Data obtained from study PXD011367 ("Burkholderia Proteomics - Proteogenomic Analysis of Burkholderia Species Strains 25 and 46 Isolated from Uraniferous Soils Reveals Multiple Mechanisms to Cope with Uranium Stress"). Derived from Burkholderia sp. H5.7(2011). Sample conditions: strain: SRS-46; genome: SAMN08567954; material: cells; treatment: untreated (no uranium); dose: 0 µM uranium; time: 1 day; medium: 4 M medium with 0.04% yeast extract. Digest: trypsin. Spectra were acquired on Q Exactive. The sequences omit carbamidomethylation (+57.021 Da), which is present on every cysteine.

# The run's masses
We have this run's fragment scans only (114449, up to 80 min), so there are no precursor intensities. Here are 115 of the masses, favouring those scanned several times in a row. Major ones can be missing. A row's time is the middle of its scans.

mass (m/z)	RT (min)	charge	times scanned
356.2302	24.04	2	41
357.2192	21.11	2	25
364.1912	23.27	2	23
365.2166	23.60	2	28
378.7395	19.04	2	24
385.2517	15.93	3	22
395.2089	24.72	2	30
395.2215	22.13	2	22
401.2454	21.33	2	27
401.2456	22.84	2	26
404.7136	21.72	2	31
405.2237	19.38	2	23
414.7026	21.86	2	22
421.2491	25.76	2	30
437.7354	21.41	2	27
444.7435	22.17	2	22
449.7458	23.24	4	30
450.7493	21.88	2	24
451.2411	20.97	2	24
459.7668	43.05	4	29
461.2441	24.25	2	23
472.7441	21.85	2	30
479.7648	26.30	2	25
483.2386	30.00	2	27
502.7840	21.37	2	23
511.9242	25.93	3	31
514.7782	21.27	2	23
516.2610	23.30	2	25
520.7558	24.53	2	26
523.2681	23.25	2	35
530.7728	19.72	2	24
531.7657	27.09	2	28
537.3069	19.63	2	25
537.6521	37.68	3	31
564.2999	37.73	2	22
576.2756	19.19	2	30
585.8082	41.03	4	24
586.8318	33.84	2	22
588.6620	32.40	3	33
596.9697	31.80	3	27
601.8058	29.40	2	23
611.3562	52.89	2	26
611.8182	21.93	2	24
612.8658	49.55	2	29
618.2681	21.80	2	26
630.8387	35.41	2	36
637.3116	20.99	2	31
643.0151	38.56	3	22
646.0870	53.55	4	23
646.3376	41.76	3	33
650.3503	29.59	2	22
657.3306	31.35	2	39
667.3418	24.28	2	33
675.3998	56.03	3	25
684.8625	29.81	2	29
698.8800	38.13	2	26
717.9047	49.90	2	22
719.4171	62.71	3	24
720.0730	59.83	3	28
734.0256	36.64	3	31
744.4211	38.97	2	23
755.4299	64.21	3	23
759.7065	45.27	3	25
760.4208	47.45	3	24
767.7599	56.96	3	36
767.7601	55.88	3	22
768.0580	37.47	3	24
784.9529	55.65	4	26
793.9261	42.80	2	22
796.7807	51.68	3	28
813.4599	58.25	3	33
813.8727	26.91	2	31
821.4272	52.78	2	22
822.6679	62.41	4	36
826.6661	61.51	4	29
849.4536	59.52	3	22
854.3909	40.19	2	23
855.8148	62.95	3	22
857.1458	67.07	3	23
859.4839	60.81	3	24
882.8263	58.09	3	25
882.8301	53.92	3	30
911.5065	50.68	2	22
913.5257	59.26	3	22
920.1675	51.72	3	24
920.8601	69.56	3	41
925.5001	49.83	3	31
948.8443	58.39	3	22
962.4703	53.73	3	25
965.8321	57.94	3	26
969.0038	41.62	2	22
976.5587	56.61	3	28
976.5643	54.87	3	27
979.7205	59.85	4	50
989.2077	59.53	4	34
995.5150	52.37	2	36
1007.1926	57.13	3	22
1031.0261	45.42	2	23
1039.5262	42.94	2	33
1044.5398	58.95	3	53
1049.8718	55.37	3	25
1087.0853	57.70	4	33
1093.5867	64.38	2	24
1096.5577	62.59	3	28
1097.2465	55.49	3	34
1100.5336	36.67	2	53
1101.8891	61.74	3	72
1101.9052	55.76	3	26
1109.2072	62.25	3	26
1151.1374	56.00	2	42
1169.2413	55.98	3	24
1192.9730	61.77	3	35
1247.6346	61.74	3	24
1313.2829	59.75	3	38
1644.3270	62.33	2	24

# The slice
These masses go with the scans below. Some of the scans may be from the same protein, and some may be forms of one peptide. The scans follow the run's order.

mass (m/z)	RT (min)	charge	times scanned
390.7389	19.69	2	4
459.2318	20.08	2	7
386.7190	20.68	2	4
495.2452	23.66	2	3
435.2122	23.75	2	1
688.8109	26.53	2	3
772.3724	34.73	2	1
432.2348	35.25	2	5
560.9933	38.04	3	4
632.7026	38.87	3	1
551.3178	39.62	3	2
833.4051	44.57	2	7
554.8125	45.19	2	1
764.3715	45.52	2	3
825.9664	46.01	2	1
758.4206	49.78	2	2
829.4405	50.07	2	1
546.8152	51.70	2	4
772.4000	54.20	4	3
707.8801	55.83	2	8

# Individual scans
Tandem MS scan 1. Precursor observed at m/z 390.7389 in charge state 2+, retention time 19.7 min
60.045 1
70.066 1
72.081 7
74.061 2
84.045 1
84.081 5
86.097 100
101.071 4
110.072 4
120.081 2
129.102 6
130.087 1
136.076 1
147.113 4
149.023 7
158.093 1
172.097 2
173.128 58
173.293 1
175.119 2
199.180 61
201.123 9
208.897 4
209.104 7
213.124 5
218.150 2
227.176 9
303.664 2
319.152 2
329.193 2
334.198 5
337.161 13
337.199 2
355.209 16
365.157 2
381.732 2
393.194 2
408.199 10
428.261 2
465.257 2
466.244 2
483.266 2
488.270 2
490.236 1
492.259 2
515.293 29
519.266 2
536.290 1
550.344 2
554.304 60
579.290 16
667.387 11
Best match: LIAQHAK - 99%
Source protein: a variant or close relative of DNA topoisomerase (WK57_16015, A0AA40UZQ4, Burkholderia ubonensis)
Explained peaks: {"Q-17 immonium": 84.045, "K-17 immonium": 84.081, "L/I immonium": 86.097, "Q immonium": 101.071, "H immonium": 110.072, "y1-18": 129.102, "y1-17": 130.087, "y1": 147.113, "a2": 199.180, "y2-17": 201.123, "int HA": 209.104, "y2": 218.150, "b2": 227.176, "y6(2+)": 334.198, "int AQH": 337.161, "y3-18": 337.199, "y3": 355.209, "precursor-18(2+)": 381.732, "int AQHA": 408.199, "y4-18": 465.257, "y4-17": 466.244, "y4": 483.266, "y5": 554.304, "y6": 667.387}

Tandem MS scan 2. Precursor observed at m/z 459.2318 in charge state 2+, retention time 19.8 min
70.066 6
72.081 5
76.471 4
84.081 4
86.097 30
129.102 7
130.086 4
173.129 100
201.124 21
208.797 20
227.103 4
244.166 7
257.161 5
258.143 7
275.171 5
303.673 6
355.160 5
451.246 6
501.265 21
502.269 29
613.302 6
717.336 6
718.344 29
Best match: SLSEPEQK - 90%
Source protein: DNA topoisomerase (WK57_16015, A0AA40UZQ4, Burkholderia ubonensis)
Explained peaks: {"P immonium": 70.066, "K-17 immonium": 84.081, "L/I immonium": 86.097, "y1-18": 129.102, "y1-17": 130.086, "a2": 173.129, "b2": 201.124, "int EP": 227.103, "y2-18": 257.161, "y2-17": 258.143, "y2": 275.171, "int PEQ": 355.160, "y4": 501.265, "y6": 717.336}

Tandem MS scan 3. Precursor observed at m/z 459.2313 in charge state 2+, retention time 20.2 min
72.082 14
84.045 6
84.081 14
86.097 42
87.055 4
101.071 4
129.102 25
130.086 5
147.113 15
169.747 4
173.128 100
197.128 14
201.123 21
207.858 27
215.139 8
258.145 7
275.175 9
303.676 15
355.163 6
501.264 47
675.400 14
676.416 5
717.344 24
Same precursor as scan 2 and at about the same time. The peaks in common include that scan's b2, y2, y4 and y6.
Best match: SLSEPEQK - 99%
Source protein: DNA topoisomerase (WK57_16015, A0AA40UZQ4, Burkholderia ubonensis)
Explained peaks: {"E-18 immonium": 84.045, "K-17 immonium": 84.081, "L/I immonium": 86.097, "Q immonium": 101.071, "y1-18": 129.102, "y1-17": 130.086, "y1": 147.113, "a2": 173.128, "b2": 201.123, "y2-17": 258.145, "y2": 275.175, "int PEQ": 355.163, "y4": 501.264, "y6": 717.344}

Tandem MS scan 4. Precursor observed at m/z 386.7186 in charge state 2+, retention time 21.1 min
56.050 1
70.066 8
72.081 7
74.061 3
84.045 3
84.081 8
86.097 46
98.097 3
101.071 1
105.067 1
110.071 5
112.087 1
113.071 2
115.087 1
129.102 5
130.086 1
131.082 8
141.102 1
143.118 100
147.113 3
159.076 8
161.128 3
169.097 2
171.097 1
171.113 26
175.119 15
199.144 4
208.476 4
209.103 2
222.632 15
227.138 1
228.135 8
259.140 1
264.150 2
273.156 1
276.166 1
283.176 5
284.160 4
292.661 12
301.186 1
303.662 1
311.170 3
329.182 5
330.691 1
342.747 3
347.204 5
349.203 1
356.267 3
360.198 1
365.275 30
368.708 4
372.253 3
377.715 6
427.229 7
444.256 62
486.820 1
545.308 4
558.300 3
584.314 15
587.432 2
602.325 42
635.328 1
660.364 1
Best match: GLGTPATR - 98%
Source protein: DNA topoisomerase (WK57_16015, A0AA40UZQ4, Burkholderia ubonensis)
Explained peaks: {"P immonium": 70.066, "T immonium": 74.061, "L/I immonium": 86.097, "R-17 immonium": 112.087, "int GT-28": 131.082, "int PA-28": 141.102, "a2": 143.118, "int GT": 159.076, "int PA": 169.097, "b2": 171.113, "y1": 175.119, "y4(2+)": 222.632, "b3": 228.135, "y2-17": 259.140, "y5-18(2+)": 264.150, "y5(2+)": 273.156, "y2": 276.166, "y6-18(2+)": 292.661, "a4": 301.186, "b4-18": 311.170, "b4": 329.182, "y3": 347.204, "y7-18(2+)": 349.203, "precursor-18(2+)": 377.715, "y4-17": 427.229, "y4": 444.256, "y5": 545.308, "y6-18": 584.314, "y6": 602.325}

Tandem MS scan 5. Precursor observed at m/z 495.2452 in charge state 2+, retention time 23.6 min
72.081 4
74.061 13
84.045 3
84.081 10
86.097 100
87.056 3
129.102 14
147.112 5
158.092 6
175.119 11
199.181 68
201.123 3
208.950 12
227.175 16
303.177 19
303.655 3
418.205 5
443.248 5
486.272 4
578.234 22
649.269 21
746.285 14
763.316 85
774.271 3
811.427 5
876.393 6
Best match: LINACDAGR - 99%
Source protein: DNA topoisomerase (WK57_16015, A0AA40UZQ4, Burkholderia ubonensis)
Explained peaks: {"L/I immonium": 86.097, "N immonium": 87.056, "y1-17": 158.092, "y1": 175.119, "a2": 199.181, "b2": 227.175, "y3": 303.177, "y4": 418.205, "y5": 578.234, "y6": 649.269, "y7-17": 746.285, "y7": 763.316, "y8": 876.393}

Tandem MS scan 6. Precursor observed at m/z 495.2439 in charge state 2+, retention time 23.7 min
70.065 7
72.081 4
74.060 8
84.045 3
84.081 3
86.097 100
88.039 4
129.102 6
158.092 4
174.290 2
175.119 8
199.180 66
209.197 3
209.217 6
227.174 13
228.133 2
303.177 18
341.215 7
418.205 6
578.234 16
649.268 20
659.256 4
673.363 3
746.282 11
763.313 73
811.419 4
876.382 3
The same precursor as scan 5 and at about the same time. The peaks in common include that scan's b2, y1, y3, y4, y5, y6 and y7.
Best match: LINACDAGR - 99%
Source protein: DNA topoisomerase (WK57_16015, A0AA40UZQ4, Burkholderia ubonensis)
Explained peaks: {"L/I immonium": 86.097, "D immonium": 88.039, "y1-17": 158.092, "y1": 175.119, "a2": 199.180, "b2": 227.174, "int IN": 228.133, "y3": 303.177, "b3": 341.215, "y4": 418.205, "y5": 578.234, "y6": 649.268, "y7-17": 746.282, "y7": 763.313}

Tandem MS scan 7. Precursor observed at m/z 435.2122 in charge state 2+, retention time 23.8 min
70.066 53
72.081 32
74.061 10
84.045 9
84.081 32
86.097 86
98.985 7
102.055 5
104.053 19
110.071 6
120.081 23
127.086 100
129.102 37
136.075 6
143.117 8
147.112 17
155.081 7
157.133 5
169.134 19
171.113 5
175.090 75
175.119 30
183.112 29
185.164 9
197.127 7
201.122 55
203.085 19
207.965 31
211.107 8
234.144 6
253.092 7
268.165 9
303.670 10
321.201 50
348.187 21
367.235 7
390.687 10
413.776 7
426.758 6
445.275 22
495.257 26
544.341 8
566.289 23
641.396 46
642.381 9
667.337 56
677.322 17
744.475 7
Best match: AMTAFNSK - 99%
Source protein: DNA topoisomerase (WK57_16015, A0AA40UZQ4, Burkholderia ubonensis)
Explained peaks: {"T immonium": 74.061, "K-17 immonium": 84.081, "M immonium": 104.053, "F immonium": 120.081, "y1-18": 129.102, "y1": 147.112, "a2": 175.090, "b2": 203.085, "y2": 234.144, "y3": 348.187, "y7-18(2+)": 390.687, "y4": 495.257, "y5": 566.289, "y6": 667.337}

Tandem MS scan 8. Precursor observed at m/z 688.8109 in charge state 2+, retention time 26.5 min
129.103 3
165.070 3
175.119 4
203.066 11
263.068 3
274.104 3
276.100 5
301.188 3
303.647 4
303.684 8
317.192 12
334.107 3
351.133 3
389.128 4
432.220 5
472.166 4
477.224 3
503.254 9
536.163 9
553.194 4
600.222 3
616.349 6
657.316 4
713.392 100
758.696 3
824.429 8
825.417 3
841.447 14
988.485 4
Best match: SDSDMQPLADAAR - 99%
Source protein: DNA topoisomerase (WK57_16015, A0AA40UZQ4, Burkholderia ubonensis)
Explained peaks: {"y1": 175.119, "b2": 203.066, "y3": 317.192, "int SDM": 334.107, "y4": 432.220, "y5": 503.254, "b5": 536.163, "y7": 713.392, "y8-17": 824.429, "y8": 841.447}

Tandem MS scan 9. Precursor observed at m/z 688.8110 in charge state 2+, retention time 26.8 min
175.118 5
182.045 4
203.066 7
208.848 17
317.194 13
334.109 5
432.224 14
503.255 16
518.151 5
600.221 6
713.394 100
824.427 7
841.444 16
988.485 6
Same precursor as scan 8 and at about the same time. The peaks in common include that scan's b2, y1, y3, y4, y5, y7 and y8.
Best match: SDSDMQPLADAAR - 99%
Source protein: DNA topoisomerase (WK57_16015, A0AA40UZQ4, Burkholderia ubonensis)
Explained peaks: {"y1": 175.118, "b2": 203.066, "y3": 317.194, "int SDM": 334.109, "y4": 432.224, "y5": 503.255, "b5-18": 518.151, "y7": 713.394, "y8-17": 824.427, "y8": 841.444}

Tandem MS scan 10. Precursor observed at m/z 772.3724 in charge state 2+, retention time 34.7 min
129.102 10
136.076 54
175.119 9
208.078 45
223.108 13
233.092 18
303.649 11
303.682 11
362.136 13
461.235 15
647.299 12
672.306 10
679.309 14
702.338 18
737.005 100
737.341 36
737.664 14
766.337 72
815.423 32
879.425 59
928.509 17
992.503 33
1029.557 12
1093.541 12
Best match: YSEATLLSAM(ox)EGAGK - 90%
Source protein: DNA topoisomerase (WK57_16015, A0AA40UZQ4, Burkholderia ubonensis)
Explained peaks: {"y1-18": 129.102, "Y immonium": 136.076, "a2": 223.108, "b2-18": 233.092, "b3-18": 362.136, "y5": 461.235, "b6-18": 647.299, "y7": 679.309, "y8-64": 702.338, "y8": 766.337, "y9-64": 815.423, "y9": 879.425, "y10-64": 928.509, "y10": 992.503, "y11-64": 1029.557, "y11": 1093.541}

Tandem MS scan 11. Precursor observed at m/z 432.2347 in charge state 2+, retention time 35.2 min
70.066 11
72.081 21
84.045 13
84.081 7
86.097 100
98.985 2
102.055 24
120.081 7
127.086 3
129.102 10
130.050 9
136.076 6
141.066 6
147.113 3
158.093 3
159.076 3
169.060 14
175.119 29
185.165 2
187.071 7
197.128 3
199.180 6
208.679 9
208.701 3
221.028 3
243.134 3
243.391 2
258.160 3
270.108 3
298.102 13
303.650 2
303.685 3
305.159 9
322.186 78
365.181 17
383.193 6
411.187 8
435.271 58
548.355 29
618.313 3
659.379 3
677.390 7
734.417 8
Best match: EGELIFR - 99%
Source protein: DNA topoisomerase (WK57_16015, A0AA40UZQ4, Burkholderia ubonensis)
Explained peaks: {"E-18 immonium": 84.045, "L/I immonium": 86.097, "a1": 102.055, "F immonium": 120.081, "y1-17": 158.093, "a2": 159.076, "b2-18": 169.060, "y1": 175.119, "b2": 187.071, "int EL": 243.134, "b3-18": 298.102, "y2-17": 305.159, "y2": 322.186, "b4-18": 411.187, "y3": 435.271, "y4": 548.355, "y5": 677.390, "y6": 734.417}

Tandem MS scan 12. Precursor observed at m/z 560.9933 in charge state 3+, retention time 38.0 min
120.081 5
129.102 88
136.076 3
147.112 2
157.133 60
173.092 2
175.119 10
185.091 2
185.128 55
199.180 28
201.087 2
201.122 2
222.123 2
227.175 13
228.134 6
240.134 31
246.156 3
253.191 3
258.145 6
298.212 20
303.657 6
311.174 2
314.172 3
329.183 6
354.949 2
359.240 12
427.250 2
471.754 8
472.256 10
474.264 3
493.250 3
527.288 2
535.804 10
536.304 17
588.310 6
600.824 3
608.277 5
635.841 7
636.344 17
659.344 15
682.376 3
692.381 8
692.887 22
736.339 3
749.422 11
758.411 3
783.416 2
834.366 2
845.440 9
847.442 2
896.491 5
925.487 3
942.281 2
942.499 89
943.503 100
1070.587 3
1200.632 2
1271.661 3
Best match: ALIIAEKPSVANDIAR - 99%
Source protein: DNA topoisomerase (WK57_16015, A0AA40UZQ4, Burkholderia ubonensis)
Explained peaks: {"a2": 157.133, "int AE-28": 173.092, "y1": 175.119, "int PS": 185.091, "b2": 185.128, "int LI-28": 199.180, "int AE": 201.087, "int LI": 227.175, "int EK-18": 240.134, "y2": 246.156, "int EK": 258.145, "b3": 298.212, "int AEK-18": 311.174, "int IAE": 314.172, "int AEK": 329.183, "y3": 359.240, "y9(2+)": 471.754, "y4": 474.264, "y10-17(2+)": 527.288, "y10(2+)": 535.804, "y5": 588.310, "y12(2+)": 635.841, "y6": 659.344, "y13(2+)": 692.381, "y7": 758.411, "y8": 845.440, "y9": 942.499, "y9+i": 943.503, "y10": 1070.587}

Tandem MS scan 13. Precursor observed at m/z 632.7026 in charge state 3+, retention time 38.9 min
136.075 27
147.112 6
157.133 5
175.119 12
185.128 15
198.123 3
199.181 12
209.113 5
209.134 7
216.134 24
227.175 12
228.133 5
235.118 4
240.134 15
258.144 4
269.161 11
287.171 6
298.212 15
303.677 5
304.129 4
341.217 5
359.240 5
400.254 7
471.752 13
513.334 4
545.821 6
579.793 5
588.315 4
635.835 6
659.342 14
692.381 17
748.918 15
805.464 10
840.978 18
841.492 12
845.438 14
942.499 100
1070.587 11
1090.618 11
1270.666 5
Compared with scan 12, the neutral mass is about 215.13 Da heavier. Shared peaks include scan 12's y5, y6, y8, y9, y9(2+), y10, y12(2+) and y13(2+). Moved by the same mass: that scan's b2 to 400.254 (b4 here), b3 to 513.334 (b5 here).
Best match: SKALIIAEKPSVANDIAR - 99%
Source protein: DNA topoisomerase (WK57_16015, A0AA40UZQ4, Burkholderia ubonensis)
Explained peaks: {"int AL-28": 157.133, "y1": 175.119, "int AL": 185.128, "b2-18": 198.123, "int LI-28": 199.181, "b2": 216.134, "int LI": 227.175, "int EK-18": 240.134, "int EK": 258.144, "b3-18": 269.161, "b3": 287.171, "int ALI": 298.212, "y3": 359.240, "b4": 400.254, "y9(2+)": 471.752, "b5": 513.334, "y5": 588.315, "y12(2+)": 635.835, "y6": 659.342, "y13(2+)": 692.381, "y14(2+)": 748.918, "y15(2+)": 805.464, "y16(2+)": 840.978, "y8": 845.438, "y9": 942.499, "y10": 1070.587, "y12": 1270.666}

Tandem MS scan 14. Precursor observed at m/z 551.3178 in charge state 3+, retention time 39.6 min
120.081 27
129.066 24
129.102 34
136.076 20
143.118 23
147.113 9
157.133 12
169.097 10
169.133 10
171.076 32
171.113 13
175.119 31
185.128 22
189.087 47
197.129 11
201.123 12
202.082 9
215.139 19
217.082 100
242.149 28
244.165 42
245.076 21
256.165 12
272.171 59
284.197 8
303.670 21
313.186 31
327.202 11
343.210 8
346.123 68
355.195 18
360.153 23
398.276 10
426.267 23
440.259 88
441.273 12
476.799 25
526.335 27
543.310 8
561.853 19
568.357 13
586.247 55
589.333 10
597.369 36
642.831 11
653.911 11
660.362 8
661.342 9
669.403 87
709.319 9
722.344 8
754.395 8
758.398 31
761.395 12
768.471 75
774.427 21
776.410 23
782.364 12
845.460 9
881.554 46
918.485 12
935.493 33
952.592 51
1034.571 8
Best match: TDEIAAVALVTKPPAR - 99%
Source protein: DNA topoisomerase (WK57_16015, A0AA40UZQ4, Burkholderia ubonensis)
Explained peaks: {"int AV-28": 143.118, "int IA-28": 157.133, "int PA": 169.097, "int AV": 171.113, "y1": 175.119, "int IA": 185.128, "a2": 189.087, "int VT": 201.123, "b2": 217.082, "int AAV": 242.149, "int DE": 245.076, "int IAA": 256.165, "int VAL": 284.197, "int AAVA": 313.186, "int TKP": 327.202, "y3": 343.210, "b3": 346.123, "int VTKP": 426.267, "y4": 440.259, "y9(2+)": 476.799, "y10(2+)": 526.335, "y11(2+)": 561.853, "y5": 568.357, "y12(2+)": 597.369, "y13(2+)": 653.911, "y6": 669.403, "y7": 768.471, "y8": 881.554, "y9": 952.592}

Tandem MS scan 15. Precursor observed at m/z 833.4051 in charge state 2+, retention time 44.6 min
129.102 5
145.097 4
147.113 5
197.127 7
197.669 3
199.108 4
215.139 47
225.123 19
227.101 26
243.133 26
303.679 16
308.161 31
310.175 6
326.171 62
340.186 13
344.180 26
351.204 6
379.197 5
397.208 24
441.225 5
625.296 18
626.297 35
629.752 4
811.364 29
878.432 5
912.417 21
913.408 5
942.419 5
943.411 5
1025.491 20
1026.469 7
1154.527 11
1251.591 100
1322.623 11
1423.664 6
Best match: ELTAPELTGEWEYK - 99%
Source protein: DNA topoisomerase (WK57_16015, A0AA40UZQ4, Burkholderia ubonensis)
Explained peaks: {"y1-18": 129.102, "y1": 147.113, "int PE-28": 199.108, "a2": 215.139, "b2-18": 225.123, "int PE": 227.101, "b2": 243.133, "y2": 310.175, "b3-18": 326.171, "int PEL": 340.186, "b3": 344.180, "b4-18": 397.208, "y4": 625.296, "y10(2+)": 626.297, "y6": 811.364, "y8": 1025.491, "y9": 1154.527, "y10": 1251.591, "y11": 1322.623, "y12": 1423.664}

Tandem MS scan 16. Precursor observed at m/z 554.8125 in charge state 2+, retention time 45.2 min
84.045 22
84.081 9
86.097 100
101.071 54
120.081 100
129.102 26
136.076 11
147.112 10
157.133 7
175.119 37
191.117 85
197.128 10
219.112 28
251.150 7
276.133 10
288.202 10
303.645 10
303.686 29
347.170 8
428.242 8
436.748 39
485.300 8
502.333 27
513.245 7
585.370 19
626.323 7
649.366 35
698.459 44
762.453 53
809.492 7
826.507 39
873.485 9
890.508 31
Best match: AFQLM(ox)TLLR - 99%
Source protein: DNA topoisomerase (WK57_16015, A0AA40UZQ4, Burkholderia ubonensis)
Explained peaks: {"Q-17 immonium": 84.045, "L/I immonium": 86.097, "Q immonium": 101.071, "F immonium": 120.081, "y1": 175.119, "a2": 191.117, "b2": 219.112, "int FQ": 276.133, "y2": 288.202, "b3": 347.170, "y7-18(2+)": 436.748, "y4": 502.333, "y5-64": 585.370, "y5": 649.366, "y6": 762.453, "y7-64": 826.507, "y7-17": 873.485, "y7": 890.508}

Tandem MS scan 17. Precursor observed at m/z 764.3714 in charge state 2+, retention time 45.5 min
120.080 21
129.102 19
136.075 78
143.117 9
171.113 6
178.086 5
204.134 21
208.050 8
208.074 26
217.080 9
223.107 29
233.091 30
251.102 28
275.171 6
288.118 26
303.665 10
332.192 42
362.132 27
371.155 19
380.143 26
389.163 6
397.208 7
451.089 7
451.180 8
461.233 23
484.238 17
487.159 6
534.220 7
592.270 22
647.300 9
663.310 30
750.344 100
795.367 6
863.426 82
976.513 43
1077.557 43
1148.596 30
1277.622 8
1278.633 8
Against scan 10, this peptide measures about 16.00 Da lighter. Shared peaks include that scan's y5. Moved by the same mass: scan 10's y7 to 663.310, y8 to 750.344, y9 to 863.426, y10 to 976.513, y11 to 1077.557.
Best match: YSEATLLSAMEGAGK - 99%
Source protein: DNA topoisomerase (WK57_16015, A0AA40UZQ4, Burkholderia ubonensis)
Explained peaks: {"y1-18": 129.102, "Y immonium": 136.075, "y2": 204.134, "int SE": 217.080, "a2": 223.107, "b2-18": 233.091, "b2": 251.102, "y3": 275.171, "int SEA": 288.118, "y4": 332.192, "b3-18": 362.132, "b3": 380.143, "int SEAT": 389.163, "b4": 451.180, "y5": 461.233, "b5-18": 534.220, "y6": 592.270, "b6-18": 647.300, "y7": 663.310, "y8": 750.344, "y9": 863.426, "y10": 976.513, "y11": 1077.557, "y12": 1148.596}

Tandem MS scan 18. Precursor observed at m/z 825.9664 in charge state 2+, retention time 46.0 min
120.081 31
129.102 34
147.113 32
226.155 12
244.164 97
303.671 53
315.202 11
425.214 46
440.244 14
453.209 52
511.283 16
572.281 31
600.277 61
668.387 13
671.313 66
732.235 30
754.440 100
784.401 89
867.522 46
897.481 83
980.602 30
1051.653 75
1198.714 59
Best match: ISDHFAIIPTLQAPK - 99%
Source protein: DNA topoisomerase (WK57_16015, A0AA40UZQ4, Burkholderia ubonensis)
Explained peaks: {"F immonium": 120.081, "y1-18": 129.102, "y1": 147.113, "y2-18": 226.155, "y2": 244.164, "y3": 315.202, "a4": 425.214, "b8-18(2+)": 440.244, "b4": 453.209, "int PTLQA": 511.283, "a5": 572.281, "b5": 600.277, "y12(2+)": 668.387, "b6": 671.313, "y7": 754.440, "b7": 784.401, "y8": 867.522, "b8": 897.481, "y9": 980.602, "y10": 1051.653, "y11": 1198.714}

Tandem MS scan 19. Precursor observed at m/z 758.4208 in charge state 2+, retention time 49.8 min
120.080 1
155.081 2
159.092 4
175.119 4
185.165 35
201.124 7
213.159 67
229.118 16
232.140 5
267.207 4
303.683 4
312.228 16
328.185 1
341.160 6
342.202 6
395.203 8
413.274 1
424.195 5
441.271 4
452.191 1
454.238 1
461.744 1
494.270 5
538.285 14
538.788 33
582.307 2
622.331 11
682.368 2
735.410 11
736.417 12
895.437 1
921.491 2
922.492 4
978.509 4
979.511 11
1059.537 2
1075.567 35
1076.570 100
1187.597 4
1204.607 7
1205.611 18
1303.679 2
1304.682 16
Best match: VLVEPGWLQVYGR - 99%
Source protein: DNA topoisomerase (WK57_16015, A0AA40UZQ4, Burkholderia ubonensis)
Explained peaks: {"int PG": 155.081, "W immonium": 159.092, "y1": 175.119, "a2": 185.165, "int VE-28": 201.124, "b2": 213.159, "int VE": 229.118, "y2": 232.140, "b3": 312.228, "int PGW": 341.160, "int LVE": 342.202, "y3": 395.203, "a4": 413.274, "b4": 441.271, "y4": 494.270, "y9(2+)": 538.285, "y5": 622.331, "y6": 735.410, "y7": 921.491, "y8": 978.509, "y9": 1075.567, "y10-17": 1187.597, "y10": 1204.607, "y11": 1303.679}

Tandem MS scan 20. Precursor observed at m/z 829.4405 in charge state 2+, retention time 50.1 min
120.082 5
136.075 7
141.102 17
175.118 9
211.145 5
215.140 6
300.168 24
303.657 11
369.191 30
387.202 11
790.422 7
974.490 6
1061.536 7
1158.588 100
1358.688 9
Best match: LWSLPAAETIVAACR - 90%
Source protein: DNA topoisomerase (WK57_16015, A0AA40UZQ4, Burkholderia ubonensis)
Explained peaks: {"y1": 175.118, "int LP": 211.145, "int TI": 215.140, "b2": 300.168, "b3-18": 369.191, "b3": 387.202, "y7": 790.422, "y10": 1061.536, "y11": 1158.588, "y13": 1358.688}

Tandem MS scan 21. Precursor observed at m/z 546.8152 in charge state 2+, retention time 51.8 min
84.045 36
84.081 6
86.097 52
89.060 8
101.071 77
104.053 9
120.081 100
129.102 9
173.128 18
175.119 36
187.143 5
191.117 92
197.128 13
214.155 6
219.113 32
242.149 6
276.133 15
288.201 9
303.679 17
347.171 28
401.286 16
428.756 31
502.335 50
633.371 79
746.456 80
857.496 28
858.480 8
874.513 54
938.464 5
Compared with scan 16, the neutral mass is about 15.99 Da lighter. Shared peaks include scan 16's b2, b3, y1, y2 and y4. Moved by the same mass: that scan's y5 to 633.371, y6 to 746.456, y7 to 874.513.
Best match: AFQLMTLLR - 99%
Source protein: DNA topoisomerase (WK57_16015, A0AA40UZQ4, Burkholderia ubonensis)
Explained peaks: {"Q-17 immonium": 84.045, "L/I immonium": 86.097, "Q immonium": 101.071, "M immonium": 104.053, "F immonium": 120.081, "y1": 175.119, "a2": 191.117, "int QL-28": 214.155, "b2": 219.113, "int QL": 242.149, "int FQ": 276.133, "y2": 288.201, "b3": 347.171, "y3": 401.286, "y7-18(2+)": 428.756, "y4": 502.335, "y5": 633.371, "y6": 746.456, "y7-17": 857.496, "y7": 874.513}

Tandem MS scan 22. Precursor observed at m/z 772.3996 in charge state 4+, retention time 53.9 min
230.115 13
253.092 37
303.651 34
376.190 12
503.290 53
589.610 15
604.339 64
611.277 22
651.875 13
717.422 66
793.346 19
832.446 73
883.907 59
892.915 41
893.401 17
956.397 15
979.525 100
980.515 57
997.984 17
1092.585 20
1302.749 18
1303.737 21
Best match: DHTGTVSEESKPSTQLSPLLFDLTSLQR - 90%
Source protein: a variant or close relative of DNA topoisomerase (WK57_16015, A0AA40UZQ4, Burkholderia ubonensis)
Explained peaks: {"int TQ": 230.115, "b2": 253.092, "y4": 503.290, "y5": 604.339, "b6": 611.277, "y11(2+)": 651.875, "y6": 717.422, "y7": 832.446, "b17-18(2+)": 883.907, "b17(2+)": 892.915, "b9": 956.397, "y8": 979.525, "b19(2+)": 997.984, "y9": 1092.585, "y11": 1302.749}

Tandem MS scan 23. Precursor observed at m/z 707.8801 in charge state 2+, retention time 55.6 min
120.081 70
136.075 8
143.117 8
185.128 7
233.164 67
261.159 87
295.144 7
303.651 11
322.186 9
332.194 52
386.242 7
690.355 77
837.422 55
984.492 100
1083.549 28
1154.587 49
Best match: FLAVFFPAAEFR - 99%
Source protein: a variant or close relative of DNA topoisomerase (WK57_16015, A0AA40UZQ4, Burkholderia ubonensis)
Explained peaks: {"F immonium": 120.081, "int LA": 185.128, "a2": 233.164, "b2": 261.159, "int FF": 295.144, "y2": 322.186, "b3": 332.194, "y6": 690.355, "y7": 837.422, "y8": 984.492, "y9": 1083.549, "y10": 1154.587}

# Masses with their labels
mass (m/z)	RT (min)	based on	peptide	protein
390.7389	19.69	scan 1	LIAQHAK	a variant or close relative of DNA topoisomerase (A0AA40UZQ4)
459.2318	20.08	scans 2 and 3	SLSEPEQK	DNA topoisomerase (A0AA40UZQ4)
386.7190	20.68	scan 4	GLGTPATR	DNA topoisomerase (A0AA40UZQ4)
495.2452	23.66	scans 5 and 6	LINACDAGR	DNA topoisomerase (A0AA40UZQ4)
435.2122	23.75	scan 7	AMTAFNSK	DNA topoisomerase (A0AA40UZQ4)
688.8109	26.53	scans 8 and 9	SDSDMQPLADAAR	DNA topoisomerase (A0AA40UZQ4)
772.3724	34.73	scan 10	YSEATLLSAM(ox)EGAGK	DNA topoisomerase (A0AA40UZQ4)
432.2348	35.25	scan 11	EGELIFR	DNA topoisomerase (A0AA40UZQ4)
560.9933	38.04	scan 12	ALIIAEKPSVANDIAR	DNA topoisomerase (A0AA40UZQ4)
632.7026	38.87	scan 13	SKALIIAEKPSVANDIAR	DNA topoisomerase (A0AA40UZQ4)
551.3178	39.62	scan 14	TDEIAAVALVTKPPAR	DNA topoisomerase (A0AA40UZQ4)
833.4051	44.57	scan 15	ELTAPELTGEWEYK	DNA topoisomerase (A0AA40UZQ4)
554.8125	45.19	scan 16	AFQLM(ox)TLLR	DNA topoisomerase (A0AA40UZQ4)
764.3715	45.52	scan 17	YSEATLLSAMEGAGK	DNA topoisomerase (A0AA40UZQ4)
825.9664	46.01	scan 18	ISDHFAIIPTLQAPK	DNA topoisomerase (A0AA40UZQ4)
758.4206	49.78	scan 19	VLVEPGWLQVYGR	DNA topoisomerase (A0AA40UZQ4)
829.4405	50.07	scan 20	LWSLPAAETIVAACR	DNA topoisomerase (A0AA40UZQ4)
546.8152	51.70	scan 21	AFQLMTLLR	DNA topoisomerase (A0AA40UZQ4)
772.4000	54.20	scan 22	DHTGTVSEESKPSTQLSPLLFDLTSLQR	a variant or close relative of DNA topoisomerase (A0AA40UZQ4)
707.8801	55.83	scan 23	FLAVFFPAAEFR	a variant or close relative of DNA topoisomerase (A0AA40UZQ4)

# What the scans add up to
- Scans 1, 2, 3, 4, 5, 6, 7, 8, 9, 10, 11, 12, 13, 14, 15, 16, 17, 18, 19, 20, 21, 22 and 23: 18 peptides of DNA topoisomerase (WK57_16015, A0AA40UZQ4, Burkholderia ubonensis) or of its close relatives.